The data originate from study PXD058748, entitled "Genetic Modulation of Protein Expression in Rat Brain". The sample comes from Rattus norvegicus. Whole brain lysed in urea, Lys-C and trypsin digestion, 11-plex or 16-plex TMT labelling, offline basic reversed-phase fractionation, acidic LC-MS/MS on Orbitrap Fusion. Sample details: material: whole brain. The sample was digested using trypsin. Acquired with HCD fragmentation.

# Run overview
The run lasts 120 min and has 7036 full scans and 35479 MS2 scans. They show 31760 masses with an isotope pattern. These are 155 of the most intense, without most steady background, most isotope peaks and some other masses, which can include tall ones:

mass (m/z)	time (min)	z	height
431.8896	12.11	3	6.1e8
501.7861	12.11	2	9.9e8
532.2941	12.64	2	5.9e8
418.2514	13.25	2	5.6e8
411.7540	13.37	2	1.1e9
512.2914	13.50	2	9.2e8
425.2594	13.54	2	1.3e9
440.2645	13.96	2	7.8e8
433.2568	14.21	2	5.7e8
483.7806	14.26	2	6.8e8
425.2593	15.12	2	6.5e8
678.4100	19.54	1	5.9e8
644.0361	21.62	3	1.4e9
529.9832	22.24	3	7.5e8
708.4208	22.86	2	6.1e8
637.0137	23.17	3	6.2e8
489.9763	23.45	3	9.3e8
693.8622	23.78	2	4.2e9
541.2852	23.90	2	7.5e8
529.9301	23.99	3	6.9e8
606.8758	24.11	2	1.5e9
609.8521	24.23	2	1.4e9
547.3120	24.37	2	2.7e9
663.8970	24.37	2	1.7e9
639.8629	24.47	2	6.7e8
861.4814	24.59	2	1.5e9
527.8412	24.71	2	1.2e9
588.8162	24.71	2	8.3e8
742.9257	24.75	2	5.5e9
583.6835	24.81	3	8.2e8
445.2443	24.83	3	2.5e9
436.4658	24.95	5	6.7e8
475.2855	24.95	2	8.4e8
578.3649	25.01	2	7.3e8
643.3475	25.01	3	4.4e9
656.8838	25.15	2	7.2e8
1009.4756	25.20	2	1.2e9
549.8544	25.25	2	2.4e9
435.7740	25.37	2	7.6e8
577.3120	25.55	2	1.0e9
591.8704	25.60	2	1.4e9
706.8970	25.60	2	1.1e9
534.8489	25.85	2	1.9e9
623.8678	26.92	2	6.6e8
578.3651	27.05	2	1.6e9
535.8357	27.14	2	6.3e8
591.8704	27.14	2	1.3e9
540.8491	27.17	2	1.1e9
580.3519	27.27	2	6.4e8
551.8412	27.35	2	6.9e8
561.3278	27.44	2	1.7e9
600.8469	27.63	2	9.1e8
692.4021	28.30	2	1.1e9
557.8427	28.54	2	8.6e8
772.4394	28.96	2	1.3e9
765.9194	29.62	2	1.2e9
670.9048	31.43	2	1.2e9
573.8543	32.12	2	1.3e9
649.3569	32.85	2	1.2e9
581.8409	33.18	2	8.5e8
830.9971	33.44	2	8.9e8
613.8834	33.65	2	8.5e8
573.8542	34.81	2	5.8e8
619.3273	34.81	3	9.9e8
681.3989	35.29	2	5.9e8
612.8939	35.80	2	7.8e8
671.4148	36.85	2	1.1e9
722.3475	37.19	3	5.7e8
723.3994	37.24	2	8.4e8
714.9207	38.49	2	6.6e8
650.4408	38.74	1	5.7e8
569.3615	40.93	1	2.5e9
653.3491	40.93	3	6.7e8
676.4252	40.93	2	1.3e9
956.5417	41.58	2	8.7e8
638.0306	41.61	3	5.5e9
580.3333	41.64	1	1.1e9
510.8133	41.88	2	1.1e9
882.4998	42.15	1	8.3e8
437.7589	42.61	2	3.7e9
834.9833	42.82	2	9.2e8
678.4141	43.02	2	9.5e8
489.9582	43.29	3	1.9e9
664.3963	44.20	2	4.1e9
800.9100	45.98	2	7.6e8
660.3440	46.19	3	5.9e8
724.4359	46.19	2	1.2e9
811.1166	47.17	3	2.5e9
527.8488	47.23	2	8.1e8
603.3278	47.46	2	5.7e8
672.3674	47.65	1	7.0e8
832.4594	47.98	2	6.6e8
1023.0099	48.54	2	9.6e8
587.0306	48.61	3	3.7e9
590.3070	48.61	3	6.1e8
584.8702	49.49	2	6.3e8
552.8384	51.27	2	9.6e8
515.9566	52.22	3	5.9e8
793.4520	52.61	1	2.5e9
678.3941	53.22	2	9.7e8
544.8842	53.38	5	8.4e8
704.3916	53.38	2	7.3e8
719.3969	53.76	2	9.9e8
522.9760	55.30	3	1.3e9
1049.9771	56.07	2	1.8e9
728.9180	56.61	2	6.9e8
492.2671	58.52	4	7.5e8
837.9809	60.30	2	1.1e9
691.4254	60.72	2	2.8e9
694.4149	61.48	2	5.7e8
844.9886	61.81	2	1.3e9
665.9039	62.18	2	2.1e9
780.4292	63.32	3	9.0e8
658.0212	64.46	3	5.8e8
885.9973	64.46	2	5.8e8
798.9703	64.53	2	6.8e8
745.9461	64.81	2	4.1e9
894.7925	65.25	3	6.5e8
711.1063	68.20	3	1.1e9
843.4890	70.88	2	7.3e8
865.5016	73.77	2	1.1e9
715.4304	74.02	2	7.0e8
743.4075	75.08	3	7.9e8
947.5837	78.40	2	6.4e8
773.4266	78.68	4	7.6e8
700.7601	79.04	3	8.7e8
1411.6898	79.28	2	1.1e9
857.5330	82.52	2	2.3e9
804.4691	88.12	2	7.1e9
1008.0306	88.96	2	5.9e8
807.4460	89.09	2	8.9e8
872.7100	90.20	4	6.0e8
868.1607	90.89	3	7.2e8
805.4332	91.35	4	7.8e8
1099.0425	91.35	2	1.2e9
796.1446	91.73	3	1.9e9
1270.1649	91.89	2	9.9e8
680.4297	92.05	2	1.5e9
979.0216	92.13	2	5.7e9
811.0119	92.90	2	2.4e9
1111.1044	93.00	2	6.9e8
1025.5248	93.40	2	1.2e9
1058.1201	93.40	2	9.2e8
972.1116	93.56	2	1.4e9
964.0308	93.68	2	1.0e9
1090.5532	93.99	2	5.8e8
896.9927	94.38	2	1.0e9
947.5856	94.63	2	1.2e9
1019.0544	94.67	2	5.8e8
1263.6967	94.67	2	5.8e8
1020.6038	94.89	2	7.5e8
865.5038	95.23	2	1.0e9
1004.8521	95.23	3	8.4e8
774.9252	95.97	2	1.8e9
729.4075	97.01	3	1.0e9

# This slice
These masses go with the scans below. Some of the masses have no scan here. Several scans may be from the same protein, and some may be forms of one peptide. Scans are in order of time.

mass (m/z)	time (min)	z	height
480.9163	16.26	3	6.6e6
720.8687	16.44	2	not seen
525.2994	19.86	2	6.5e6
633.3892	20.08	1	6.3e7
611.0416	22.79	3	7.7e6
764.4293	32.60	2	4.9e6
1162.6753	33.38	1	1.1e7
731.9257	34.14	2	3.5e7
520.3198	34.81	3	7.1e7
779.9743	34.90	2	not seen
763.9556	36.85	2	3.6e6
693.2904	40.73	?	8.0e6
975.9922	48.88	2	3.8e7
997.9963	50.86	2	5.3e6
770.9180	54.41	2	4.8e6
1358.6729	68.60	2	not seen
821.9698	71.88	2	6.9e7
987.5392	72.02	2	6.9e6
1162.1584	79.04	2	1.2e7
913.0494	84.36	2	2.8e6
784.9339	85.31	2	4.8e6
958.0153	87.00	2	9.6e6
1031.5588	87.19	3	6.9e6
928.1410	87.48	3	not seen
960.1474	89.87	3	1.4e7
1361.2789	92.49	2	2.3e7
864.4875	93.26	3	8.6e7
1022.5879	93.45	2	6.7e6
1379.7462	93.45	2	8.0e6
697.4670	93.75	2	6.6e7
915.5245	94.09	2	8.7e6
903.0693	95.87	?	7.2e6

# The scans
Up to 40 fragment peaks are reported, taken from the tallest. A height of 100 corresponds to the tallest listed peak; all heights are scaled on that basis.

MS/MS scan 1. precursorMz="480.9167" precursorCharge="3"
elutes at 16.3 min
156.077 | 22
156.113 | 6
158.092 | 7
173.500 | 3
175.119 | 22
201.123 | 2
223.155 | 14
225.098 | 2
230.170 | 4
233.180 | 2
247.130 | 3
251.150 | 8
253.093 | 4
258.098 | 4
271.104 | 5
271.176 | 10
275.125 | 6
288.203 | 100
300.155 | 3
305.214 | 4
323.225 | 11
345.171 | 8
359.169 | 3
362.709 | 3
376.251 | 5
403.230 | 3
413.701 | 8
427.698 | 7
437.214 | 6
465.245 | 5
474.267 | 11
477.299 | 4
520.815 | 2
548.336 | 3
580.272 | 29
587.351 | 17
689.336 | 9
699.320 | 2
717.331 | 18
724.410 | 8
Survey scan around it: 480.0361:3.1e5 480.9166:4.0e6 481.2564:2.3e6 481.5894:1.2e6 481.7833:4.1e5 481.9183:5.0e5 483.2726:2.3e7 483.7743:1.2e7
Matched peaks: 175.119 [y1+ +R], 288.203 [y2+ +L], 403.230 [y3+ +D], 474.267 [y4+ +A], 587.351 [y5+ +I], 724.410 [y6+ +H], 362.709 [y6++], 465.245 [b1+ +[+304.2071]-C[+57.0215]], 580.272 [b2+ +D], 717.331 [b3+ +H], 359.169 [b3++], 427.698 [b4++ +H], 158.092 [y1-NH3+], 271.176 [y2-NH3+], 699.320 [b3-H2O+], 689.336 [a3+], 223.155 [internal HI-CO], 225.098 [internal DH-CO], 247.130 [internal HH-CO], 251.150 [internal HI], 253.093 [internal DH], 275.125 [internal HH], 300.155 [internal IAD], 437.214 [internal HIAD], 305.214 [cleaved tag]
Leading candidate: [+304.2071]-C[+57.0215]DHHIADLR (almost certain)

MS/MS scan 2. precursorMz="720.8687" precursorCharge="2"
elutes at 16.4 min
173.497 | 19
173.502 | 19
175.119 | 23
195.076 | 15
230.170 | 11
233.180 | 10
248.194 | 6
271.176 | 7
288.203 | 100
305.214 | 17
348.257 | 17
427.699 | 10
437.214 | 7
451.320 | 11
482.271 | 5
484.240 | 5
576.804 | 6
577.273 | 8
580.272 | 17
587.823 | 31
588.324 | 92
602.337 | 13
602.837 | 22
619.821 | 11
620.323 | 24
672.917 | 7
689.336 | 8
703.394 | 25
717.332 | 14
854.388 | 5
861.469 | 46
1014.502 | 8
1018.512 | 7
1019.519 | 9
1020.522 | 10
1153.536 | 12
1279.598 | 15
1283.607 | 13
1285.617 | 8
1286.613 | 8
Same neutral mass as scan 1, at another charge and at about the same time. Shared peaks include that scan's b2+, b3+, b4++, y1+ and y2+.
Matched peaks: 175.119 [y1+ +R], 288.203 [y2+ +L], 861.469 [y7+], 580.272 [b2+ +[+304.2071]-C[+57.0215]D], 717.332 [b3+ +H], 854.388 [b4+ +H], 427.699 [b4++], 484.240 [b5++ +I], 1153.536 [b7+ +AD], 577.273 [b7++], 271.176 [y2-NH3+], 689.336 [a3+], 437.214 [internal HIAD], 305.214 [cleaved tag]
Leading candidate: [+304.2071]-C[+57.0215]DHHIADLR (almost certain)

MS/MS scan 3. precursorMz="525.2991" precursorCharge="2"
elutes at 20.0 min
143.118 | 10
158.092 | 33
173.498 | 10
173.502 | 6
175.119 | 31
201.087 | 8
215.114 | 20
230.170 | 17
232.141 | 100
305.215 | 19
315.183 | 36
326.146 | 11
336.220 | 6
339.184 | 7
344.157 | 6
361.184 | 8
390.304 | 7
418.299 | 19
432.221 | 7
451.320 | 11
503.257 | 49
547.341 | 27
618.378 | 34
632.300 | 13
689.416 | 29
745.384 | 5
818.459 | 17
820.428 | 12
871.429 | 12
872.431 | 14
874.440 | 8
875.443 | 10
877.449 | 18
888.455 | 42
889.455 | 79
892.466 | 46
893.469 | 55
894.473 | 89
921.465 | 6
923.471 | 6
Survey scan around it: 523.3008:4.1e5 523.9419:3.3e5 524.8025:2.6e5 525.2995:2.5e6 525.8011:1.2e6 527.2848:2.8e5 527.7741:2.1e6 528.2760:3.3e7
Matched peaks: 175.119 [y1+ +R], 232.141 [y2+ +G], 361.184 [y3+ +E], 432.221 [y4+ +A], 503.257 [y5+ +A], 632.300 [y6+ +E], 418.299 [b1+ +[+304.2071]-L], 547.341 [b2+ +E], 618.378 [b3+ +A], 689.416 [b4+ +A], 818.459 [b5+ +E], 158.092 [y1-NH3+], 215.114 [y2-NH3+], 344.157 [y3-NH3+], 390.304 [a1+], 201.087 [internal EA], 305.215 [cleaved tag]
Leading candidate: [+304.2071]-LEAAEGR (about even); [+304.2071]-IEAAEGR (about even)
The I/L forms fit the peaks equally well.

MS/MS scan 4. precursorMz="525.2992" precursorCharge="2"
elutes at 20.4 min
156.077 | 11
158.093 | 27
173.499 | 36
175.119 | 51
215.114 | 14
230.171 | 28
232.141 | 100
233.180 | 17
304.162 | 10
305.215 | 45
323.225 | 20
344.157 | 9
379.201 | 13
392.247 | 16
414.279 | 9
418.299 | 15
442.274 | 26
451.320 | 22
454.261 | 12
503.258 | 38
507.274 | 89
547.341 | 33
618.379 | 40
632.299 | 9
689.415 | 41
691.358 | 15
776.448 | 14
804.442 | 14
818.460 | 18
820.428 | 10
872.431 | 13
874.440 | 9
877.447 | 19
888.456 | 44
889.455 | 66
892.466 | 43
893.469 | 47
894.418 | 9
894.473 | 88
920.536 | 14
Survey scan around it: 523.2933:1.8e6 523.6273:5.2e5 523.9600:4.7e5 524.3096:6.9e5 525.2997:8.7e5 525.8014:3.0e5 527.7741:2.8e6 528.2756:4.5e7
Matched peaks: 175.119 [y1+ +R], 232.141 [y2+ +G], 503.258 [y5+ +AAE], 632.299 [y6+ +E], 418.299 [b1+ +[+304.2071]-L], 547.341 [b2+ +E], 618.379 [b3+ +A], 689.415 [b4+ +A], 818.460 [b5+ +E], 158.093 [y1-NH3+], 215.114 [y2-NH3+], 344.157 [y3-NH3+], 305.215 [cleaved tag]
Leading candidate: [+304.2071]-LEAAEGR (about even); [+304.2071]-IEAAEGR (about even)
The I/L forms fit the peaks equally well.

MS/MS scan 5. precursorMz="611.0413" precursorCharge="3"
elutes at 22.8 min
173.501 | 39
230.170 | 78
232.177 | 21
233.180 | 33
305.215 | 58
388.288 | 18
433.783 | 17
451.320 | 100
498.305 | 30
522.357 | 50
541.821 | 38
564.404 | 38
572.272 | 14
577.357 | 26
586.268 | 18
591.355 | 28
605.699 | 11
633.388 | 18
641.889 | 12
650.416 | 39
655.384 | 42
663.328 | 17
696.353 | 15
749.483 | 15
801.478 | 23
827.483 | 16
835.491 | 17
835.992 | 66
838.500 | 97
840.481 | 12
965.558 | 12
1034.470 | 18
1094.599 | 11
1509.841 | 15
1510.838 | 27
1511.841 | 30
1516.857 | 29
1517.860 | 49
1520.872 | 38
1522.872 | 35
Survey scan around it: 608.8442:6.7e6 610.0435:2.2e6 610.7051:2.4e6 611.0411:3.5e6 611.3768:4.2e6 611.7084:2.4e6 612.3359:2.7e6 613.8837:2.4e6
Matched peaks: 451.320 [y1+ +K[+304.2071]], 522.357 [y2+ +A], 650.416 [y3+ +Q], 749.483 [y4+ +V], 965.558 [y6+ +ES], 1094.599 [y7+ +E], 433.783 [b2++ +[+304.2071]-K[+304.2071]E], 498.305 [b3++ +E], 541.821 [b4++ +S], 591.355 [b5++ +V], 655.384 [b6++ +Q], 633.388 [y3-NH3+], 305.215 [cleaved tag]
Leading candidate: [+304.2071]-K[+304.2071]EESVQAK[+304.2071] (almost certain)

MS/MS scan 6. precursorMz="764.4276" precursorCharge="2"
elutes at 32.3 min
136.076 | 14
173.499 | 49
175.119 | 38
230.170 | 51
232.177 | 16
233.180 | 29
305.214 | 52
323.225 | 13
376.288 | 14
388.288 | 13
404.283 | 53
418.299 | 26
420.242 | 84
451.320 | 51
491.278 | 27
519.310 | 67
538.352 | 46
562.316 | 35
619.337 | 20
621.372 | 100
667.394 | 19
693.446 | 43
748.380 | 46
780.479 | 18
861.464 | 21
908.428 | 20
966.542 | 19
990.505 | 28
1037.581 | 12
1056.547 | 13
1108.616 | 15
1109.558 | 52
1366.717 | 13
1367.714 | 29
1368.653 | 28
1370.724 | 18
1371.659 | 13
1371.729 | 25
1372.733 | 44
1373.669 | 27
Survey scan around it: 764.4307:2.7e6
Matched peaks: 451.320 [y1+ +K[+304.2071]], 538.352 [y2+ +S], 667.394 [y3+ +E], 780.479 [y4+ +L], 966.542 [y6+ +GE], 1037.581 [y7+ +A], 1108.616 [y8+ +A], 420.242 [b1+ +[+304.2071]-D], 491.278 [b2+ +A], 562.316 [b3+ +A], 619.337 [b4+ +G], 748.380 [b5+ +E], 861.464 [b6+ +L], 990.505 [b7+ +E], 305.214 [cleaved tag]
Leading candidate: [+304.2071]-DAAGELESK[+304.2071] (almost certain)

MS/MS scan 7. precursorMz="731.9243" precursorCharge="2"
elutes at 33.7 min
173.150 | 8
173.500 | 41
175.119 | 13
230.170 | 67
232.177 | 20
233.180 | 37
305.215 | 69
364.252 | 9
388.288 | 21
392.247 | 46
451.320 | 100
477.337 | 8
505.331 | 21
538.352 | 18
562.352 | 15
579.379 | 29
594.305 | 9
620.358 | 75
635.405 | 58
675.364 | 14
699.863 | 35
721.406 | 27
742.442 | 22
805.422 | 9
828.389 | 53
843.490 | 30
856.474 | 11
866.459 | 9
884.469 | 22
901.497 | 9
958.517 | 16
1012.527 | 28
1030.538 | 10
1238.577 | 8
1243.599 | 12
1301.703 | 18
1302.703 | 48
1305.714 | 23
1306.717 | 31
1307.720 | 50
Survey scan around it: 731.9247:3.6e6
Matched peaks: 451.320 [y1+ +K[+304.2071]], 579.379 [y2+ +Q], 742.442 [y3+ +Y], 843.490 [y4+ +T], 958.517 [y5+ +D], 392.247 [b1+ +[+304.2071]-S], 505.331 [b2+ +L], 620.358 [b3+ +D], 721.406 [b4+ +T], 884.469 [b5+ +Y], 1012.527 [b6+ +Q], 562.352 [y2-NH3+], 866.459 [b5-H2O+], 364.252 [a1+], 477.337 [a2+], 856.474 [a5+], 305.215 [cleaved tag]
Leading candidate: [+304.2071]-SLDTYQK[+304.2071] (almost certain)

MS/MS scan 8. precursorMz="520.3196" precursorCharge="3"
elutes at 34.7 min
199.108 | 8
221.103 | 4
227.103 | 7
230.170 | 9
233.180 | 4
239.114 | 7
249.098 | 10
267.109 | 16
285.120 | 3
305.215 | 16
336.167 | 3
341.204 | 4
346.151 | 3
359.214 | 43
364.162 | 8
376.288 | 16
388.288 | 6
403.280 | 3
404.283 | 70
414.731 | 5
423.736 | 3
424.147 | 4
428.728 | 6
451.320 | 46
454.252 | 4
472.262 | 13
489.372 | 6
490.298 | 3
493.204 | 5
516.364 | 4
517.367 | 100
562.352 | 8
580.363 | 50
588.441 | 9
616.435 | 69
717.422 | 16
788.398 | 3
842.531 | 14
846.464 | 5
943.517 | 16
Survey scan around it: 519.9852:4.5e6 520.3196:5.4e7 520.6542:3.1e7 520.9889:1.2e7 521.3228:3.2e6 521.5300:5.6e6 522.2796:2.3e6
Matched peaks: 451.320 [y1+ +K[+304.2071]], 580.363 [y2+ +E], 717.422 [y3+ +H], 359.214 [y3++], 846.464 [y4+ +E], 423.736 [y4++], 943.517 [y5+ +P], 472.262 [y5++], 404.283 [b1+ +[+304.2071]-V], 517.367 [b2+ +L], 616.435 [b3+ +V], 842.531 [b5+ +PE], 490.298 [b6++ +H], 562.352 [y2-H2O+], 414.731 [y4-H2O++], 376.288 [a1+], 489.372 [a2+], 588.441 [a3+], 199.108 [internal PE-CO], 227.103 [internal PE], 239.114 [internal EH-CO], 249.098 [internal EH-H2O], 267.109 [internal EH], 346.151 [internal PEH-H2O], 364.162 [internal PEH], 493.204 [internal PEHE], 305.215 [cleaved tag]
Leading candidate: [+304.2071]-VLVPEHEK[+304.2071] (almost certain)

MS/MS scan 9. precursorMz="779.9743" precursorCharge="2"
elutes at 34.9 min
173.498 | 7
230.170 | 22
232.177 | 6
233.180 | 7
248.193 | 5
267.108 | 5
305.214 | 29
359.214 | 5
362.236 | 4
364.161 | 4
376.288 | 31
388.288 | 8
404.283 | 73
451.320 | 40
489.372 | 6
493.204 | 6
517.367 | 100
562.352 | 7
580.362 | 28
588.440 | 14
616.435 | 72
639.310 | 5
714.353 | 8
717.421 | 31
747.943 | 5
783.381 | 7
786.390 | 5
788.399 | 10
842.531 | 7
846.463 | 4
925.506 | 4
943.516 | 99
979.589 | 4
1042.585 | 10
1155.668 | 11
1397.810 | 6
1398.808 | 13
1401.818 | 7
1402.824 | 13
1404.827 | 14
The same neutral mass as scan 8, in a different charge state and at about the same time. Shared peaks include that scan's b2+, b3+, b5+, y1+, y2+, y3+, y4+ and y5+.
Matched peaks: 451.320 [y1+ +K[+304.2071]], 580.362 [y2+ +E], 717.421 [y3+ +H], 846.463 [y4+ +E], 943.516 [y5+ +P], 1042.585 [y6+ +V], 1155.668 [y7+ +L], 404.283 [b1+ +[+304.2071]-V], 517.367 [b2+ +L], 616.435 [b3+ +V], 842.531 [b5+ +PE], 979.589 [b6+ +H], 562.352 [y2-H2O+], 925.506 [y5-H2O+], 376.288 [a1+], 489.372 [a2+], 588.440 [a3+], 267.108 [internal EH], 364.161 [internal PEH], 493.204 [internal PEHE], 305.214 [cleaved tag]
Leading candidate: [+304.2071]-VLVPEHEK[+304.2071] (almost certain)

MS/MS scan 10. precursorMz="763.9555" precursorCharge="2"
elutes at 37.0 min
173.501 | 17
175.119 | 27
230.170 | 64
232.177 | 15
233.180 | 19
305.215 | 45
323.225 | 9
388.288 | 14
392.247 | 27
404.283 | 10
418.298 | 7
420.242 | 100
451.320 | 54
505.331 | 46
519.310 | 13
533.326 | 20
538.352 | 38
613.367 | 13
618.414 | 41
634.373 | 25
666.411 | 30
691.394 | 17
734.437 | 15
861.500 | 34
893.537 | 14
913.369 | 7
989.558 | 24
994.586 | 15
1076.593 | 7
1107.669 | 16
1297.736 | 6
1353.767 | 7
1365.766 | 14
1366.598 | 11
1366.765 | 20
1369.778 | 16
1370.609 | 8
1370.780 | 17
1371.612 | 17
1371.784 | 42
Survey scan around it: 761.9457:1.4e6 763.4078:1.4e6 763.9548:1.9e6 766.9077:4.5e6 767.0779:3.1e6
Matched peaks: 451.320 [y1+ +K[+304.2071]], 538.352 [y2+ +S], 666.411 [y3+ +Q], 893.537 [y6+ +GAV], 994.586 [y7+ +T], 1107.669 [y8+ +I], 420.242 [b1+ +[+304.2071]-D], 533.326 [b2+ +I], 634.373 [b3+ +T], 691.394 [b4+ +G], 861.500 [b6+ +AV], 989.558 [b7+ +Q], 1076.593 [b8+ +S], 392.247 [a1+], 505.331 [a2+], 305.215 [cleaved tag]
Leading candidate: [+304.2071]-DITGAVQSK[+304.2071] (almost certain)

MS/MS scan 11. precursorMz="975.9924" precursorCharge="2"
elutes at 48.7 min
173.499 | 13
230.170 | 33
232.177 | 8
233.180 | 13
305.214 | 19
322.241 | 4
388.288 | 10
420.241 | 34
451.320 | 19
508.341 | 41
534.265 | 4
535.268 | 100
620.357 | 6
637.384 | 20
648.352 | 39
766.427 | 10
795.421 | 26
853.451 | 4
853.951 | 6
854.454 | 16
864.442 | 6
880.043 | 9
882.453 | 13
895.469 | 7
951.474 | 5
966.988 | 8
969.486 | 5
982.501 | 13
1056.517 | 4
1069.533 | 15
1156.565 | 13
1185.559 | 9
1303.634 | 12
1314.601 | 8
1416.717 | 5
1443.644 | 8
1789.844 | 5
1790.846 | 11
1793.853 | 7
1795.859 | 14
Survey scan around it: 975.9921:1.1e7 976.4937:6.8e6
Matched peaks: 451.320 [y1+ +K[+304.2071]], 508.341 [y2+ +G], 637.384 [y3+ +E], 766.427 [y4+ +E], 895.469 [y5+ +E], 982.501 [y6+ +S], 1069.533 [y7+ +S], 1156.565 [y8+ +S], 1303.634 [y9+ +F], 1416.717 [y10+ +I], 420.241 [b1+ +[+304.2071]-D], 535.268 [b2+ +D], 648.352 [b3+ +I], 795.421 [b4+ +F], 882.453 [b5+ +S], 969.486 [b6+ +S], 1056.517 [b7+ +S], 1185.559 [b8+ +E], 1314.601 [b9+ +E], 1443.644 [b10+ +E], 864.442 [b5-H2O+], 951.474 [b6-H2O+], 620.357 [a3+], 854.454 [a5+], 966.988 [precursor-H2O++], 305.214 [cleaved tag]
Leading candidate: [+304.2071]-DDIFSSSEEEGK[+304.2071] (almost certain)

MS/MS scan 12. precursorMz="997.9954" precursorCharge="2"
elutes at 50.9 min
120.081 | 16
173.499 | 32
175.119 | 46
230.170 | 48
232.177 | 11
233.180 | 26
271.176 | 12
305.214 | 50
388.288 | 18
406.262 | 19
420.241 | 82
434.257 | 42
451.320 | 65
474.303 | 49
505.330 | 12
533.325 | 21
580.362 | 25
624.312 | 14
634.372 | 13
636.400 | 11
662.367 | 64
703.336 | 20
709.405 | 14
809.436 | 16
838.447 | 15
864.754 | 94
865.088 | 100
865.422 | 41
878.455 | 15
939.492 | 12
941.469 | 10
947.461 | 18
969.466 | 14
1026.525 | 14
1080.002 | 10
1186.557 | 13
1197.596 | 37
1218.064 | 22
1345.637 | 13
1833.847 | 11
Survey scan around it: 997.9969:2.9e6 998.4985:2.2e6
Matched peaks: 451.320 [y1+ +K[+304.2071]], 580.362 [y2+ +E], 709.405 [y3+ +E], 838.447 [y4+ +E], 939.492 [y5+ +T], 1026.525 [y6+ +S], 1186.557 [y7+ +C[+57.0215]], 420.241 [b1+ +[+304.2071]-D], 533.325 [b2+ +L], 662.367 [b3+ +E], 809.436 [b4+ +F], 969.466 [b5+ +C[+57.0215]], 505.330 [a2+], 634.372 [a3+], 941.469 [a5+], 120.081 [Imm-F], 305.214 [cleaved tag]
Leading candidate: [+304.2071]-DLEFC[+57.0215]STEEEK[+304.2071] (almost certain)

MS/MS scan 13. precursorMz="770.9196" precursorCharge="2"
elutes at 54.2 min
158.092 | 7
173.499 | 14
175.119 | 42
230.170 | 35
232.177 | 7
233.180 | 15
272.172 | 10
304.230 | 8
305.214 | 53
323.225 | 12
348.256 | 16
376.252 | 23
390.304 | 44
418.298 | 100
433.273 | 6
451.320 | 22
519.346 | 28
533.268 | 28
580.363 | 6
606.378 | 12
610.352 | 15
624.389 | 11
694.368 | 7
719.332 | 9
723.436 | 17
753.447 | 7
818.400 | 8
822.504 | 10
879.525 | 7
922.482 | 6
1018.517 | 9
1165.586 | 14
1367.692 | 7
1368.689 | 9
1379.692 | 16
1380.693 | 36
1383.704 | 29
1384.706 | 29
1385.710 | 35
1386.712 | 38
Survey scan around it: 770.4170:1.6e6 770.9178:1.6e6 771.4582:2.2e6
Matched peaks: 175.119 [y1+ +R], 533.268 [y4+ +TQE], 719.332 [y6+ +GE], 818.400 [y7+ +V], 1018.517 [y9+ +SL], 1165.586 [y10+ +F], 376.252 [b1+ +[+304.2071]-A], 610.352 [b3+ +FS], 723.436 [b4+ +L], 822.504 [b5+ +V], 879.525 [b6+ +G], 158.092 [y1-NH3+], 348.256 [a1+], 305.214 [cleaved tag]
Leading candidate: [+304.2071]-AFSLVGETQER (almost certain)

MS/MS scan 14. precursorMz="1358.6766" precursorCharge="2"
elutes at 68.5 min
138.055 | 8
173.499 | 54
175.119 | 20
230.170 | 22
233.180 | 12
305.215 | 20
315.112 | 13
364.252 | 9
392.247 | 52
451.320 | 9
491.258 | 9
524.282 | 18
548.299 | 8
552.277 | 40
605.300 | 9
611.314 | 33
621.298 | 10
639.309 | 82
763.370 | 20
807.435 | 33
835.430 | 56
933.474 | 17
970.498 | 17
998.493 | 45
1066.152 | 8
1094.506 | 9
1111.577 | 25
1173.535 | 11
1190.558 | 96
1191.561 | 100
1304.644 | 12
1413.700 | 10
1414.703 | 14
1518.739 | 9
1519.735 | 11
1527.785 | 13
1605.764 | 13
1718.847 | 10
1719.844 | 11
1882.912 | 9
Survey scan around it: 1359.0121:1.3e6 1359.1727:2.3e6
Matched peaks: 175.119 [y1+ +R], 491.258 [y4+ +TSQ], 605.300 [y5+ +N], 763.370 [y7+ +GT], 933.474 [y9+ +GI], 1190.558 [y11+ +PC[+57.0215]], 1518.739 [y15+], 1605.764 [y16+ +S], 1718.847 [y17+ +L], 392.247 [b1+ +[+304.2071]-S], 552.277 [b2+ +C[+57.0215]], 639.309 [b3+ +S], 835.430 [b5+ +PV], 998.493 [b6+ +Y], 1111.577 [b7+ +L], 1413.700 [b11+], 1173.535 [y11-NH3+], 621.298 [b3-H2O+], 364.252 [a1+], 524.282 [a2+], 611.314 [a3+], 807.435 [a5+], 970.498 [a6+], 315.112 [internal PC[+57.0215]G], 305.215 [cleaved tag], 1191.561 [y11+ M+1], 1414.703 [b11+ M+1], 1519.735 [y15+ M+1], 1719.844 [y17+ M+1]
Leading candidate: [+304.2071]-SC[+57.0215]SPVYLSGSAIPC[+57.0215]GIGTNTSQR (almost certain)

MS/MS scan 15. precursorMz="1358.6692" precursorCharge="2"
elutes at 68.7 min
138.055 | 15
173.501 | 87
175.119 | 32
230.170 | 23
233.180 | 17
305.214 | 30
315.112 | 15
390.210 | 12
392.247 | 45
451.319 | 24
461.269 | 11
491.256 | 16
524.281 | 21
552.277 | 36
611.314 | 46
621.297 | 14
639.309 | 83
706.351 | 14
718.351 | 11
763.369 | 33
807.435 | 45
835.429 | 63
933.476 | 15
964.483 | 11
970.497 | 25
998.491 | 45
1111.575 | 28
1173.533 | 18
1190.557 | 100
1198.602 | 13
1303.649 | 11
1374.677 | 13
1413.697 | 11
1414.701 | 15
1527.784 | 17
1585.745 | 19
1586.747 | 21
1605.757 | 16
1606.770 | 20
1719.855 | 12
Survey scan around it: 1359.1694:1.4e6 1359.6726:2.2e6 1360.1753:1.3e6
Same precursor as scan 14 and at about the same time. Recurring here: that scan's b7+, b11+, y1+, y4+, y7+, y9+, y11+ and y16+.
Matched peaks: 175.119 [y1+ +R], 390.210 [y3+ +SQ], 491.256 [y4+ +T], 706.351 [y6+ +TN], 763.369 [y7+ +G], 933.476 [y9+ +GI], 1190.557 [y11+ +PC[+57.0215]], 1303.649 [y12+ +I], 1374.677 [y13+ +A], 1605.757 [y16+ +SGS], 392.247 [b1+ +[+304.2071]-S], 552.277 [b2+ +C[+57.0215]], 639.309 [b3+ +S], 835.429 [b5+ +PV], 998.491 [b6+ +Y], 1111.575 [b7+ +L], 1198.602 [b8+ +S], 1413.697 [b11+ +GSA], 1173.533 [y11-NH3+], 621.297 [b3-H2O+], 718.351 [b4-H2O+], 524.281 [a2+], 611.314 [a3+], 807.435 [a5+], 970.497 [a6+], 315.112 [internal PC[+57.0215]G], 305.214 [cleaved tag], 1414.701 [b11+ M+1], 1606.770 [y16+ M+1]
Leading candidate: [+304.2071]-SC[+57.0215]SPVYLSGSAIPC[+57.0215]GIGTNTSQR (almost certain)

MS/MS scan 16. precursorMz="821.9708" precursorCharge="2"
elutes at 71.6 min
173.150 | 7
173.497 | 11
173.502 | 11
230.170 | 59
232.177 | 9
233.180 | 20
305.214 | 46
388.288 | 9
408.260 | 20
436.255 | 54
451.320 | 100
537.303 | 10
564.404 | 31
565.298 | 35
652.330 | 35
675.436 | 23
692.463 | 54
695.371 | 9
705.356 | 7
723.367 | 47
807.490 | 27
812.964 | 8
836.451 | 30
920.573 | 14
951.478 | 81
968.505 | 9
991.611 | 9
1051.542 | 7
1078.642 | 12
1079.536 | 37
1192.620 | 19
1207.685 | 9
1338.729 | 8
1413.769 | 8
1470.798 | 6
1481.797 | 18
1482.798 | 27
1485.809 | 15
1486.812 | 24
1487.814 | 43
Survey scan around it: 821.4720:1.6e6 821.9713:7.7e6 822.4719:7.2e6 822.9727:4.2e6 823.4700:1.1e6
Matched peaks: 451.320 [y1+ +K[+304.2071]], 564.404 [y2+ +L], 692.463 [y3+ +Q], 807.490 [y4+ +D], 920.573 [y5+ +L], 991.611 [y6+ +A], 1078.642 [y7+ +S], 1207.685 [y8+ +E], 436.255 [b1+ +[+304.2071]-M], 565.298 [b2+ +E], 652.330 [b3+ +S], 723.367 [b4+ +A], 836.451 [b5+ +L], 951.478 [b6+ +D], 1079.536 [b7+ +Q], 1192.620 [b8+ +L], 675.436 [y3-NH3+], 705.356 [b4-H2O+], 408.260 [a1+], 537.303 [a2+], 695.371 [a4+], 1051.542 [a7+], 812.964 [precursor-H2O++], 305.214 [cleaved tag]
Leading candidate: [+304.2071]-MESALDQLK[+304.2071] (almost certain)

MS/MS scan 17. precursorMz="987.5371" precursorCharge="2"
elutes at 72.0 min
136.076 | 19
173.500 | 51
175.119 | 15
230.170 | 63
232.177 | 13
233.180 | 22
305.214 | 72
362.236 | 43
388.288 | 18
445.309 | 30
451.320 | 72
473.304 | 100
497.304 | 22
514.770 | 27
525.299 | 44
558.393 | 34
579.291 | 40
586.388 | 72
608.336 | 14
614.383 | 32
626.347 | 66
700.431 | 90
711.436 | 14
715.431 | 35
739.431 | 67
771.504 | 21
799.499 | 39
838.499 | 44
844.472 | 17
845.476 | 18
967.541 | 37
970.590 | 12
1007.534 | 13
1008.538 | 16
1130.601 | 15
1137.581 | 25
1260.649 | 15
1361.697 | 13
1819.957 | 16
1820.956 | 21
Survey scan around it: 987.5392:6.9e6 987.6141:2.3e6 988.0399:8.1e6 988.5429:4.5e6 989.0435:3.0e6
Matched peaks: 451.320 [y1+ +K[+304.2071]], 614.383 [y2+ +Y], 715.431 [y3+ +T], 844.472 [y4+ +E], 1007.534 [y5+ +Y], 362.236 [b1+ +[+304.2071]-G], 525.299 [b2+ +Y], 626.347 [b3+ +T], 739.431 [b4+ +L], 838.499 [b5+ +V], 967.541 [b6+ +E], 1130.601 [b7+ +Y], 608.336 [b3-H2O+], 497.304 [a2+], 711.436 [a4+], 136.076 [Imm-Y], 305.214 [cleaved tag], 845.476 [y4+ M+1], 1008.538 [y5+ M+1]
Leading candidate: [+304.2071]-GYTLVEYETYK[+304.2071] (almost certain)

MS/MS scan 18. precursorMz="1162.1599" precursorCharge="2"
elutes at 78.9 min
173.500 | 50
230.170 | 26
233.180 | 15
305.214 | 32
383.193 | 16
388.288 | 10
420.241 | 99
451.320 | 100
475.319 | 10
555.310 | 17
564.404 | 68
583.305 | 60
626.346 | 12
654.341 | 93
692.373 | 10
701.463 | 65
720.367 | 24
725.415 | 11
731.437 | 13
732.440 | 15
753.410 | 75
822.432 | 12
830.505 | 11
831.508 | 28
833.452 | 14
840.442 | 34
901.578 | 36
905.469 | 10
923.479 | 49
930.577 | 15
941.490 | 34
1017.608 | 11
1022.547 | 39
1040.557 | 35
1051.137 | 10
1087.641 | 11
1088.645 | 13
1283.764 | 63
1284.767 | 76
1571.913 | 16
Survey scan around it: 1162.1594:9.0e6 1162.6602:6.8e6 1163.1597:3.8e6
Matched peaks: 451.320 [y1+ +K[+304.2071]], 564.404 [y2+ +L], 701.463 [y3+ +H], 901.578 [y5+ +SL], 1087.641 [y7+ +AD], 1283.764 [y9+ +PV], 420.241 [b1+ +[+304.2071]-D], 583.305 [b2+ +Y], 654.341 [b3+ +A], 753.410 [b4+ +V], 840.442 [b5+ +S], 941.490 [b6+ +T], 1040.557 [b7+ +V], 822.432 [b5-H2O+], 923.479 [b6-H2O+], 1022.547 [b7-H2O+], 555.310 [a2+], 626.346 [a3+], 725.415 [a4+], 383.193 [internal PVAD], 305.214 [cleaved tag], 1088.645 [y7+ M+1], 1284.767 [y9+ M+1]
Leading candidate: [+304.2071]-DYAVSTVPVADSLHLK[+304.2071] (almost certain)

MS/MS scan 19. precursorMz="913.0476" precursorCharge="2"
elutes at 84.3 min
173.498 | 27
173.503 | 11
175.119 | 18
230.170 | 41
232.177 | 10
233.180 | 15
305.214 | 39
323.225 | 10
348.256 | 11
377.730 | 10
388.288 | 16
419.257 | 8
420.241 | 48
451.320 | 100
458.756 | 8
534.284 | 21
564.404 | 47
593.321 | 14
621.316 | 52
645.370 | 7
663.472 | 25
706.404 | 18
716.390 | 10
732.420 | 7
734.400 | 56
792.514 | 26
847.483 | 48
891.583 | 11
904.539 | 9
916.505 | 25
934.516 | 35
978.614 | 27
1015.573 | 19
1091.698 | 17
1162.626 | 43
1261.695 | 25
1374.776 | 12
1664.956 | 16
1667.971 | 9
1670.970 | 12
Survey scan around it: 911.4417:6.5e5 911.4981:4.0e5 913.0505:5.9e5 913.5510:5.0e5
Matched peaks: 451.320 [y1+ +K[+304.2071]], 564.404 [y2+ +I], 663.472 [y3+ +V], 792.514 [y4+ +E], 891.583 [y5+ +V], 978.614 [y6+ +S], 1091.698 [y7+ +L], 420.241 [b1+ +[+304.2071]-D], 534.284 [b2+ +N], 621.316 [b3+ +S], 734.400 [b4+ +I], 847.483 [b5+ +L], 934.516 [b6+ +S], 1162.626 [b8+ +VE], 1261.695 [b9+ +V], 1374.776 [b10+ +I], 716.390 [b4-H2O+], 916.505 [b6-H2O+], 1015.573 [b7-H2O+], 593.321 [a3+], 706.404 [a4+], 904.539 [precursor-NH3++], 305.214 [cleaved tag]
Leading candidate: [+304.2071]-DNSILSVEVIK[+304.2071] (almost certain)

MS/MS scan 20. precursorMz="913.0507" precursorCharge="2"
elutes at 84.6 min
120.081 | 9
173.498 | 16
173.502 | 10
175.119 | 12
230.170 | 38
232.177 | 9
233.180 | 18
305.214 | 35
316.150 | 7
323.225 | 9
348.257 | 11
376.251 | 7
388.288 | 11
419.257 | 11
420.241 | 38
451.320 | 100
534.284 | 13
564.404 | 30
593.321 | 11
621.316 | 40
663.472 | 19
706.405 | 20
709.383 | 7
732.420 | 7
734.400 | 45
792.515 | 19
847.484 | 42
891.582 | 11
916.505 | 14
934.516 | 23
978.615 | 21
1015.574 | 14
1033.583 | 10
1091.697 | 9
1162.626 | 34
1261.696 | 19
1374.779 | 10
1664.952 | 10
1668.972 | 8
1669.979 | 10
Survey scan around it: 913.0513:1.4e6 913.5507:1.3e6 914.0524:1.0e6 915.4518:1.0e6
Same precursor as scan 19 and at about the same time. The peaks in common include that scan's b10+, y1+, y2+, y3+, y4+, y5+, y6+ and y7+.
Matched peaks: 451.320 [y1+ +K[+304.2071]], 564.404 [y2+ +I], 663.472 [y3+ +V], 792.515 [y4+ +E], 891.582 [y5+ +V], 978.615 [y6+ +S], 1091.697 [y7+ +L], 420.241 [b1+ +[+304.2071]-D], 534.284 [b2+ +N], 621.316 [b3+ +S], 734.400 [b4+ +I], 847.484 [b5+ +L], 934.516 [b6+ +S], 1033.583 [b7+ +V], 1162.626 [b8+ +E], 1261.696 [b9+ +V], 1374.779 [b10+ +I], 916.505 [b6-H2O+], 1015.574 [b7-H2O+], 593.321 [a3+], 706.405 [a4+], 316.150 [internal SVE], 305.214 [cleaved tag]
Leading candidate: [+304.2071]-DNSILSVEVIK[+304.2071] (almost certain)

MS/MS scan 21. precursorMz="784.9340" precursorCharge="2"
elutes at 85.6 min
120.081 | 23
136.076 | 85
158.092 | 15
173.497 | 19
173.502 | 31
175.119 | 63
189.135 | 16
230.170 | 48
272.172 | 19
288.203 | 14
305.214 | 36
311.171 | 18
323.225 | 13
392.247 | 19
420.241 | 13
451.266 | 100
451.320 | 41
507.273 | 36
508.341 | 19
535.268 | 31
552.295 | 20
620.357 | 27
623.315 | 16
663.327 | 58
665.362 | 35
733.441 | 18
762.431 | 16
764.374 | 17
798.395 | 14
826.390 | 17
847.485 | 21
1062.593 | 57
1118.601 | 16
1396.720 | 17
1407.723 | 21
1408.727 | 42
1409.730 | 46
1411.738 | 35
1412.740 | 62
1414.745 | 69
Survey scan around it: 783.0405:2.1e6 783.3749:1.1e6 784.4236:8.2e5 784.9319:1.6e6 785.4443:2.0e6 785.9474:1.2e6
Matched peaks: 175.119 [y1+ +R], 288.203 [y2+ +I], 451.266 [y3+ +Y], 623.315 [y5+ +GD], 1062.593 [y9+], 392.247 [b1+ +[+304.2071]-S], 507.273 [b2+ +D], 620.357 [b3+ +L], 733.441 [b4+ +L], 847.485 [b5+ +N], 1118.601 [b8+ +VGD], 158.092 [y1-NH3+], 136.076 [Imm-Y], 305.214 [cleaved tag]
Leading candidate: [+304.2071]-SDLLNVGDYIR (almost certain)

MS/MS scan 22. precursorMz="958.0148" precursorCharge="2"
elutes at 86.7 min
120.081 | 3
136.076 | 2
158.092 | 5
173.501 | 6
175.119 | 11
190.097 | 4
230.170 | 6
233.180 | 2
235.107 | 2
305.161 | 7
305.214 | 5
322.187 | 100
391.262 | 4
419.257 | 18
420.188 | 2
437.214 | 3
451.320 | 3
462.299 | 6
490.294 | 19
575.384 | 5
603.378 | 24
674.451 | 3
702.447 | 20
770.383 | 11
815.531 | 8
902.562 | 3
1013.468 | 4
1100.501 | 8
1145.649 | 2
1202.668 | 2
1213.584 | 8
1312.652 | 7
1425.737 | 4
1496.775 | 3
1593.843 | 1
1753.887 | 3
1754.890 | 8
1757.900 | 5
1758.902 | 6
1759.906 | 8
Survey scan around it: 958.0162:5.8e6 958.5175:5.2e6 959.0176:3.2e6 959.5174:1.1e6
Matched peaks: 175.119 [y1+ +R], 322.187 [y2+ +F], 437.214 [y3+ +D], 770.383 [y6+ +GYI], 1013.468 [y9+ +GGE], 1100.501 [y10+ +S], 1213.584 [y11+ +L], 1312.652 [y12+ +V], 1425.737 [y13+ +L], 1496.775 [y14+ +A], 419.257 [b1+ +[+304.2071]-N], 490.294 [b2+ +A], 603.378 [b3+ +L], 702.447 [b4+ +V], 815.531 [b5+ +L], 902.562 [b6+ +S], 1145.649 [b9+ +GGE], 1202.668 [b10+ +G], 1593.843 [b13+ +YID], 158.092 [y1-NH3+], 305.161 [y2-NH3+], 420.188 [y3-NH3+], 391.262 [a1+], 462.299 [a2+], 575.384 [a3+], 674.451 [a4+], 120.081 [Imm-F], 136.076 [Imm-Y], 305.214 [cleaved tag]
Leading candidate: [+304.2071]-NALVLSGGEGYIDFR (almost certain)

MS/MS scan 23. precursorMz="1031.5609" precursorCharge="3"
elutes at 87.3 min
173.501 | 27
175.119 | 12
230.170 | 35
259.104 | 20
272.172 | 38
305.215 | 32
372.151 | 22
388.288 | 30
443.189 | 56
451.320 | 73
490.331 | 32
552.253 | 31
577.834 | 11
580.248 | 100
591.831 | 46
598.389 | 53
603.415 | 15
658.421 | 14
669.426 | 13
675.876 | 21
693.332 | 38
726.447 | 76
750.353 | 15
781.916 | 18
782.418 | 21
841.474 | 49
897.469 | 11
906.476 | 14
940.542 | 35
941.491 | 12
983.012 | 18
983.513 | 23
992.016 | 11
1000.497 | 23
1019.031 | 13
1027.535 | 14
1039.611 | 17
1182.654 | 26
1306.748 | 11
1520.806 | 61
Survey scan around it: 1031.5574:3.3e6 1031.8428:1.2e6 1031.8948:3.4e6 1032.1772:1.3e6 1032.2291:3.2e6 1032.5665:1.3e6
Matched peaks: 451.320 [y1+ +K[+304.2071]], 598.389 [y2+ +F], 669.426 [y3+ +A], 726.447 [y4+ +G], 841.474 [y5+ +D], 940.542 [y6+ +V], 1039.611 [y7+ +V], 372.151 [b4+], 443.189 [b5+ +A], 580.248 [b6+ +H], 693.332 [b7+ +I], 750.353 [b8+ +G], 1182.654 [b9+ +K[+304.2071]], 591.831 [b9++], 675.876 [b11++ +PA], 781.916 [b13++ +PD], 941.491 [b16++ +FTA], 992.016 [b17++ +T], 1027.535 [b18++ +A], 897.469 [b15-NH3++], 983.012 [b17-H2O++], 1019.031 [b18-NH3++], 552.253 [a6+], 259.104 [internal SGN], 490.331 [internal GK[+304.2071]], 603.415 [internal IGK[+304.2071]], 658.421 [internal GK[+304.2071]PA], 305.215 [cleaved tag], 782.418 [b13++ M+1], 983.513 [b17-H2O++ M+1]
Leading candidate: [+42.0106]-ASGNAHIGK[+304.2071]PAPDFTATAVVDGAFK[+304.2071] (almost certain)

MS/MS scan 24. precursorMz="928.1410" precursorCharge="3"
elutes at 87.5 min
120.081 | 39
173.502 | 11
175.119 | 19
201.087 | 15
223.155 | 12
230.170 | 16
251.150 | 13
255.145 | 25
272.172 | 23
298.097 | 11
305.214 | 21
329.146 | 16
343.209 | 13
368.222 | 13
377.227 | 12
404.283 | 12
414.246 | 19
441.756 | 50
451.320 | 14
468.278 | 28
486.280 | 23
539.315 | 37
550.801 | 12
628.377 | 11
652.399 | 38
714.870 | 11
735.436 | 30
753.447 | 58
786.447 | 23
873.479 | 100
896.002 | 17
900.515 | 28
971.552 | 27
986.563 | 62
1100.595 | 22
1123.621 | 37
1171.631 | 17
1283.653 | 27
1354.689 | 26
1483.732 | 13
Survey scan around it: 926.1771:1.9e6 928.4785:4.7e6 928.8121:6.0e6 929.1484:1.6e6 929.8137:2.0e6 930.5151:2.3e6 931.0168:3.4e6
Matched peaks: 175.119 [y1+ +R], 272.172 [y2+ +P], 343.209 [y3+ +A], 414.246 [y4+ +A], 628.377 [y6+ +TI], 786.447 [y8+ +SA], 873.479 [y9+ +S], 986.563 [y10+ +L], 1123.621 [y11+ +H], 1283.653 [y12+ +C[+57.0215]], 1354.689 [y13+ +A], 1483.732 [y14+ +E], 468.278 [b1+ +[+304.2071]-Y], 539.315 [b2+ +A], 652.399 [b3+ +L], 753.447 [b4+ +T], 900.515 [b5+ +F], 971.552 [b6+ +A], 1100.595 [b7+ +E], 1171.631 [b8+ +A], 255.145 [y2-NH3+], 735.436 [b4-H2O+], 201.087 [internal AE], 223.155 [internal HL-CO], 251.150 [internal HL], 298.097 [internal C[+57.0215]H], 329.146 [internal EAQ], 120.081 [Imm-F], 305.214 [cleaved tag]
Leading candidate: [+304.2071]-YALTFAEAQEAC[+57.0215]HLSSATIAAPR (almost certain)

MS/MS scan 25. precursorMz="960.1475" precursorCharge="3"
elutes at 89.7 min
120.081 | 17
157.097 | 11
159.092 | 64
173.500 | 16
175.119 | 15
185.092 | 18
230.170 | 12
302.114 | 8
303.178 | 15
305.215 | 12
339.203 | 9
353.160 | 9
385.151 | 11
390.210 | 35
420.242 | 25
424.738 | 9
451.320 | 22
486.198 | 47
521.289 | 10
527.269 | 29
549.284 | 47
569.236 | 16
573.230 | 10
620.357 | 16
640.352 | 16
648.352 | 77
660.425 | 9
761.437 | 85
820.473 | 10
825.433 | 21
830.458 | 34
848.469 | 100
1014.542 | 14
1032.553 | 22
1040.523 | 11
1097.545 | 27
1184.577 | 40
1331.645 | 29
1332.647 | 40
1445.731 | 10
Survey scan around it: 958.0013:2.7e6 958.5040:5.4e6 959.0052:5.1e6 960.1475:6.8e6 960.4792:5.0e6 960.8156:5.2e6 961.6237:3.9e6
Matched peaks: 175.119 [y1+ +R], 303.178 [y3+ +GA], 390.210 [y4+ +S], 527.269 [y5+ +H], 640.352 [y6+ +L], 825.433 [y8+ +GQ], 1040.523 [y10+ +SQ], 1097.545 [y11+ +G], 1184.577 [y12+ +S], 1331.645 [y13+ +F], 420.242 [b1+ +[+304.2071]-D], 549.284 [b2+ +E], 648.352 [b3+ +V], 761.437 [b4+ +L], 848.469 [b5+ +S], 1032.553 [b7+ +PS], 830.458 [b5-H2O+], 1014.542 [b7-H2O+], 521.289 [a2+], 620.357 [a3+], 820.473 [a5+], 157.097 [internal SP-CO], 185.092 [internal SP], 302.114 [internal WD], 486.198 [internal PSWD], 120.081 [Imm-F], 159.092 [Imm-W], 305.215 [cleaved tag], 1332.647 [y13+ M+1]
Leading candidate: [+304.2071]-DEVLSPSWDTLFSGSQGQLHSGAR (almost certain)

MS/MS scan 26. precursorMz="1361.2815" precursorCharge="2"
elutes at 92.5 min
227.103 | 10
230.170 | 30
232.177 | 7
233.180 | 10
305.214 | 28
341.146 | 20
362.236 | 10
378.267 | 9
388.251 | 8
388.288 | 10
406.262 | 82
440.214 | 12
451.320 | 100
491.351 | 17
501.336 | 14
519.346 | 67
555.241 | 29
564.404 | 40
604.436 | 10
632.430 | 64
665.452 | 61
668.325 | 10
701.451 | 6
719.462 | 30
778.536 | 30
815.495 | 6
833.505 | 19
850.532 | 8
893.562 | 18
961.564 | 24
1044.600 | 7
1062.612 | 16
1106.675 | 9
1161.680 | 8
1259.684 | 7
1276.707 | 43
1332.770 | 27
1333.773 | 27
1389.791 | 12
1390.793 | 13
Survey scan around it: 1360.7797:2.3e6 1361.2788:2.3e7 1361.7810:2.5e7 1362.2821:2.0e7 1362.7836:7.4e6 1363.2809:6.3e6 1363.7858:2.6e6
Matched peaks: 451.320 [y1+ +K[+304.2071]], 564.404 [y2+ +L], 665.452 [y3+ +T], 778.536 [y4+ +I], 893.562 [y5+ +D], 1106.675 [y7+ +NV], 1332.770 [y9+ +PE], 406.262 [b1+ +[+304.2071]-T], 519.346 [b2+ +I], 632.430 [b3+ +L], 719.462 [b4+ +S], 833.505 [b5+ +N], 961.564 [b6+ +Q], 1062.612 [b7+ +T], 1161.680 [b8+ +V], 1276.707 [b9+ +D], 1389.791 [b10+ +I], 501.336 [b2-H2O+], 701.451 [b4-H2O+], 815.495 [b5-H2O+], 1044.600 [b7-H2O+], 1259.684 [b9-NH3+], 378.267 [a1+], 491.351 [a2+], 604.436 [a3+], 227.103 [internal PE], 341.146 [internal PEN], 440.214 [internal PENV], 555.241 [internal PENVD], 668.325 [internal PENVDI], 305.214 [cleaved tag], 1333.773 [y9+ M+1], 1390.793 [b10+ M+1]
Leading candidate: [+304.2071]-TILSNQTVDIPENVDITLK[+304.2071] (almost certain)

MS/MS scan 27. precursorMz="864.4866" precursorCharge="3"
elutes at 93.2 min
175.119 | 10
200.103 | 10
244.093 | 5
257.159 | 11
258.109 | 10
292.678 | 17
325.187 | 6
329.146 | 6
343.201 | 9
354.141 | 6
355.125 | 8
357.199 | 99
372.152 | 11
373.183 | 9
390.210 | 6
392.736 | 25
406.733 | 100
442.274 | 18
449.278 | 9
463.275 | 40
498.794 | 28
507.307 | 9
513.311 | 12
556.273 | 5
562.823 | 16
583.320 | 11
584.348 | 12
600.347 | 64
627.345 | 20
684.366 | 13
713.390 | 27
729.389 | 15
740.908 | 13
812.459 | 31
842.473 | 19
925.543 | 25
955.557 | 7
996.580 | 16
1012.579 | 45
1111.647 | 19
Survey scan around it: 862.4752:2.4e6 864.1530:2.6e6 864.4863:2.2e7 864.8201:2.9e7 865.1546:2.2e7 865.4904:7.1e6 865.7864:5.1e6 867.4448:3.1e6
Matched peaks: 175.119 [y1+ +R], 390.210 [y3+ +NT], 600.347 [y5+ +PI], 729.389 [y6+ +E], 842.473 [y7+ +L], 955.557 [y8+ +L], 1012.579 [y9+ +G], 1111.647 [y10+ +V], 442.274 [b1+ +[+304.2071]-H], 513.311 [b2+ +A], 257.159 [b2++], 584.348 [b3+ +A], 292.678 [b3++], 713.390 [b4+ +E], 357.199 [b4++], 812.459 [b5+ +V], 406.733 [b5++], 925.543 [b6+ +L], 463.275 [b6++], 996.580 [b7+ +A], 498.794 [b7++], 562.823 [b8++ +Q], 627.345 [b9++ +E], 684.366 [b10++ +N], 740.908 [b11++ +L], 373.183 [y3-NH3+], 583.320 [y5-NH3+], 200.103 [internal AQ], 244.093 [internal EN], 258.109 [internal QE], 325.187 [internal PIN], 329.146 [internal AQE], 354.141 [internal QEN-H2O], 372.152 [internal QEN]
Leading candidate: [+304.2071]-HAAEVLAQENLVGLLEPINTR (almost certain)

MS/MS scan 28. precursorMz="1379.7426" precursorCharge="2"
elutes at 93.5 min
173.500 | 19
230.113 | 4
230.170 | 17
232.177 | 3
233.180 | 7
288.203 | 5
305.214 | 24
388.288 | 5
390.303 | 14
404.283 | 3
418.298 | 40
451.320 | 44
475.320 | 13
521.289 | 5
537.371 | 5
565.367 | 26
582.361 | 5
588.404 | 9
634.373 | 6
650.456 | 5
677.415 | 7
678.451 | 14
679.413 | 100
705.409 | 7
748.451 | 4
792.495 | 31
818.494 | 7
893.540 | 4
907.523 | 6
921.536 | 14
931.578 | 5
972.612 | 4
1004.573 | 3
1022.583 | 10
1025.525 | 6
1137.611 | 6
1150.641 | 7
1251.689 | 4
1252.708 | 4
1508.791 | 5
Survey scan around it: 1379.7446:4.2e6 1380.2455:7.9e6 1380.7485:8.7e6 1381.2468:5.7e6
Matched peaks: 451.320 [y1+ +K[+304.2071]], 582.361 [y2+ +M], 679.413 [y3+ +P], 907.523 [y5+ +DI], 1137.611 [y7+ +TE], 418.298 [b1+ +[+304.2071]-L], 565.367 [b2+ +F], 678.451 [b3+ +L], 792.495 [b4+ +N], 921.536 [b5+ +E], 1022.583 [b6+ +T], 1150.641 [b7+ +Q], 1251.689 [b8+ +T], 1508.791 [b10+ +QE], 1004.573 [b6-H2O+], 390.303 [a1+], 537.371 [a2+], 650.456 [a3+], 893.540 [a5+], 230.113 [internal TQ], 305.214 [cleaved tag]
Leading candidate: [+304.2071]-LFLNETQTQEITEDIPMK[+304.2071] (almost certain)

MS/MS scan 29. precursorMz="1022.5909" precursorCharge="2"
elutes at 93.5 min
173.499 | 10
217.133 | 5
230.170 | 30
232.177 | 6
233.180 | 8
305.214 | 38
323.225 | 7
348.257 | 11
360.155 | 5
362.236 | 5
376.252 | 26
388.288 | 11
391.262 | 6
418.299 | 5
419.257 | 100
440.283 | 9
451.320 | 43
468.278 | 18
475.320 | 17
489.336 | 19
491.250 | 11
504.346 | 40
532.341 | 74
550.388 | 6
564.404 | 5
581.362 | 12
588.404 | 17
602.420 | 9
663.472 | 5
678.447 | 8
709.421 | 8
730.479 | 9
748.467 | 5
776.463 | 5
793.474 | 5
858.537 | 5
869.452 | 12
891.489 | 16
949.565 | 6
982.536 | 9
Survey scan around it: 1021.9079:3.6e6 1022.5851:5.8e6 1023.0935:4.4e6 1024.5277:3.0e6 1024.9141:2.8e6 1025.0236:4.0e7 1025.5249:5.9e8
Matched peaks: 451.320 [y1+ +K[+304.2071]], 564.404 [y2+ +I], 678.447 [y3+ +N], 793.474 [y4+ +D], 949.565 [y6+ +GV], 468.278 [b1+ +[+304.2071]-Y], 581.362 [b2+ +L], 709.421 [b3+ +Q], 869.452 [b4+ +C[+57.0215]], 982.536 [b5+ +I], 440.283 [a1+], 305.214 [cleaved tag]
Leading candidate: [+304.2071]-YLQC[+57.0215]ILGVDNIK[+304.2071] (almost certain)

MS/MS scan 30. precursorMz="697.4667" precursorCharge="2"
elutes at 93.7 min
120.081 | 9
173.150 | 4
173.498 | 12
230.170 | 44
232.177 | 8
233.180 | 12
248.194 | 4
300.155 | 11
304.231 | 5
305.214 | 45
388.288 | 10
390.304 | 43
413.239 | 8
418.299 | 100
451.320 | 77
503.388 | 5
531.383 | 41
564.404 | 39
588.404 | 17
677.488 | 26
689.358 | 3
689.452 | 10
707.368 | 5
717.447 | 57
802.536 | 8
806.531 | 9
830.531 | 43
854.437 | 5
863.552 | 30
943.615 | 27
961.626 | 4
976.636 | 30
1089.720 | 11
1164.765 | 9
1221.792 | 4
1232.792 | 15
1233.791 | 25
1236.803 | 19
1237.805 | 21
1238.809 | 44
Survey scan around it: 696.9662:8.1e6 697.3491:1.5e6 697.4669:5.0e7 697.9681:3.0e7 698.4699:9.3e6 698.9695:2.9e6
Matched peaks: 451.320 [y1+ +K[+304.2071]], 564.404 [y2+ +L], 677.488 [y3+ +L], 806.531 [y4+ +E], 863.552 [y5+ +G], 976.636 [y6+ +I], 418.299 [b1+ +[+304.2071]-I], 531.383 [b2+ +I], 588.404 [b3+ +G], 717.447 [b4+ +E], 830.531 [b5+ +L], 943.615 [b6+ +L], 390.304 [a1+], 503.388 [a2+], 689.452 [a4+], 802.536 [a5+], 300.155 [internal IGE], 413.239 [internal IGEL], 305.214 [cleaved tag]
Leading candidate: [+304.2071]-IIGELLK[+304.2071] (about even); [+304.2071]-LLGELLK[+304.2071] (less likely)
The I/L forms fit the peaks equally well.

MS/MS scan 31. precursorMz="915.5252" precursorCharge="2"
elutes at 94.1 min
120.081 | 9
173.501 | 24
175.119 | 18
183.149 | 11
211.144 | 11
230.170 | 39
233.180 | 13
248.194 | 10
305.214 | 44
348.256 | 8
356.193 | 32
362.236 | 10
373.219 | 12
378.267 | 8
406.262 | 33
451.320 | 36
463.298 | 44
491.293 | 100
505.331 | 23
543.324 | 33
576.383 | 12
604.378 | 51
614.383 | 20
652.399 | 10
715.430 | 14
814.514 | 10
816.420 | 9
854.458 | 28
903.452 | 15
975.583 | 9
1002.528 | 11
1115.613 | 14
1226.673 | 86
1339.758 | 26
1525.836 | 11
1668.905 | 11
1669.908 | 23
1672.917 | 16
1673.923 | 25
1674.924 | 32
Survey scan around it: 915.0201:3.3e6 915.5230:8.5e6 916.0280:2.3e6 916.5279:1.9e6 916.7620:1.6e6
Matched peaks: 175.119 [y1+ +R], 373.219 [y3+ +PT], 543.324 [y5+ +GL], 816.420 [y8+ +GSE], 903.452 [y9+ +S], 1226.673 [y12+ +PLI], 1339.758 [y13+ +L], 491.293 [b1+ +[+304.2071]-W], 604.378 [b2+ +L], 814.514 [b4+ +PL], 356.193 [y3-NH3+], 463.298 [a1+], 576.383 [a2+], 183.149 [internal LP-CO], 211.144 [internal LP], 305.214 [cleaved tag]
Leading candidate: [+304.2071]-WLPLISGSEGLPTR (almost certain)

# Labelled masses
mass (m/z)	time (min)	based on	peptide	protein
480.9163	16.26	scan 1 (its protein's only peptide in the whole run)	[+304.2071]-C[+57.0215]DHHIADLR	Gas7 (rests on one peptide)
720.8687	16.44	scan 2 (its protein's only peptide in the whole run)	[+304.2071]-C[+57.0215]DHHIADLR	Gas7 (rests on one peptide)
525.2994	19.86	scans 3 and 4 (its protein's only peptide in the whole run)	[+304.2071]-LEAAEGR (I or L uncertain)	Stmn2 (rests on one peptide)
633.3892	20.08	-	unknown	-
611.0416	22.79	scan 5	[+304.2071]-K[+304.2071]EESVQAK[+304.2071]	Larp7
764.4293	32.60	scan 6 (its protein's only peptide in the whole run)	[+304.2071]-DAAGELESK[+304.2071]	Chka (rests on one peptide)
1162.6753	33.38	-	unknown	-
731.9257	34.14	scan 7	[+304.2071]-SLDTYQK[+304.2071]	Igtp
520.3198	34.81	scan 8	[+304.2071]-VLVPEHEK[+304.2071]	Prep
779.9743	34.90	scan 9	[+304.2071]-VLVPEHEK[+304.2071]	Prep
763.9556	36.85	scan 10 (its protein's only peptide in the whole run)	[+304.2071]-DITGAVQSK[+304.2071]	Ncoa6 (rests on one peptide)
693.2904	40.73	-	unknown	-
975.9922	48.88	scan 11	[+304.2071]-DDIFSSSEEEGK[+304.2071]	Emd
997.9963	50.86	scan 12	[+304.2071]-DLEFC[+57.0215]STEEEK[+304.2071]	Larp7
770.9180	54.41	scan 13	[+304.2071]-AFSLVGETQER	Psd3
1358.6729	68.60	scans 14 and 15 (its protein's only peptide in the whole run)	[+304.2071]-SC[+57.0215]SPVYLSGSAIPC[+57.0215]GIGTNTSQR	Cfap418 (rests on one peptide)
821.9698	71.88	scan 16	[+304.2071]-MESALDQLK[+304.2071]	Taldo1
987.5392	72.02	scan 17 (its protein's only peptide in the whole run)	[+304.2071]-GYTLVEYETYK[+304.2071]	Rbm8a (rests on one peptide)
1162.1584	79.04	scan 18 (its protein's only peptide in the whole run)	[+304.2071]-DYAVSTVPVADSLHLK[+304.2071]	Ddah1 (rests on one peptide)
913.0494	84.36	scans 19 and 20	[+304.2071]-DNSILSVEVIK[+304.2071]	Igtp
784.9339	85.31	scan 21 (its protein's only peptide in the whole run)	[+304.2071]-SDLLNVGDYIR	Grip2 (rests on one peptide)
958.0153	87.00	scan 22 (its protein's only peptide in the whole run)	[+304.2071]-NALVLSGGEGYIDFR	Mapk8ip3 (rests on one peptide)
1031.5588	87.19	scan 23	[+42.0106]-ASGNAHIGK[+304.2071]PAPDFTATAVVDGAFK[+304.2071]	Peroxiredoxin-2 (A6IY45)
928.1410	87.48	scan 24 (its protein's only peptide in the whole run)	[+304.2071]-YALTFAEAQEAC[+57.0215]HLSSATIAAPR	Ncan (rests on one peptide)
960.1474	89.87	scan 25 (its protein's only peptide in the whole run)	[+304.2071]-DEVLSPSWDTLFSGSQGQLHSGAR	Col18a1 (rests on one peptide)
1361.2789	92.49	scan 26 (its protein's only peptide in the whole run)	[+304.2071]-TILSNQTVDIPENVDITLK[+304.2071]	Rpl9 (rests on one peptide)
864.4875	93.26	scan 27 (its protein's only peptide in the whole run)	[+304.2071]-HAAEVLAQENLVGLLEPINTR	Hyi (rests on one peptide)
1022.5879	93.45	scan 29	[+304.2071]-YLQC[+57.0215]ILGVDNIK[+304.2071]	Nars2
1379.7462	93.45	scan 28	[+304.2071]-LFLNETQTQEITEDIPMK[+304.2071]	Iars1
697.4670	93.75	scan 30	[+304.2071]-IIGELLK[+304.2071] (I or L uncertain)	Taldo1 (or a close relative)
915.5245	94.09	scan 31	[+304.2071]-WLPLISGSEGLPTR	Engase
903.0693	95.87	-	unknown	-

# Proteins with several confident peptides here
- Scans 5 and 12: 2 peptides of La-related protein 7 (Larp7, Q5XI01). These scans cover residues 225-232 and 330-340 of its 571 residues.
- Scans 7, 19 and 20: 2 peptides of Ac2-233 (Igtp, Q7TPJ1). These scans cover residues 822-828 and 1087-1097 of its 1431 residues.
- Scans 16 and 30: 2 peptides of Transaldolase (Taldo1, Q9EQS0). These scans cover residues 11-19 and 259-265 of its 337 residues. 1 of the peptides could also come from a close relative.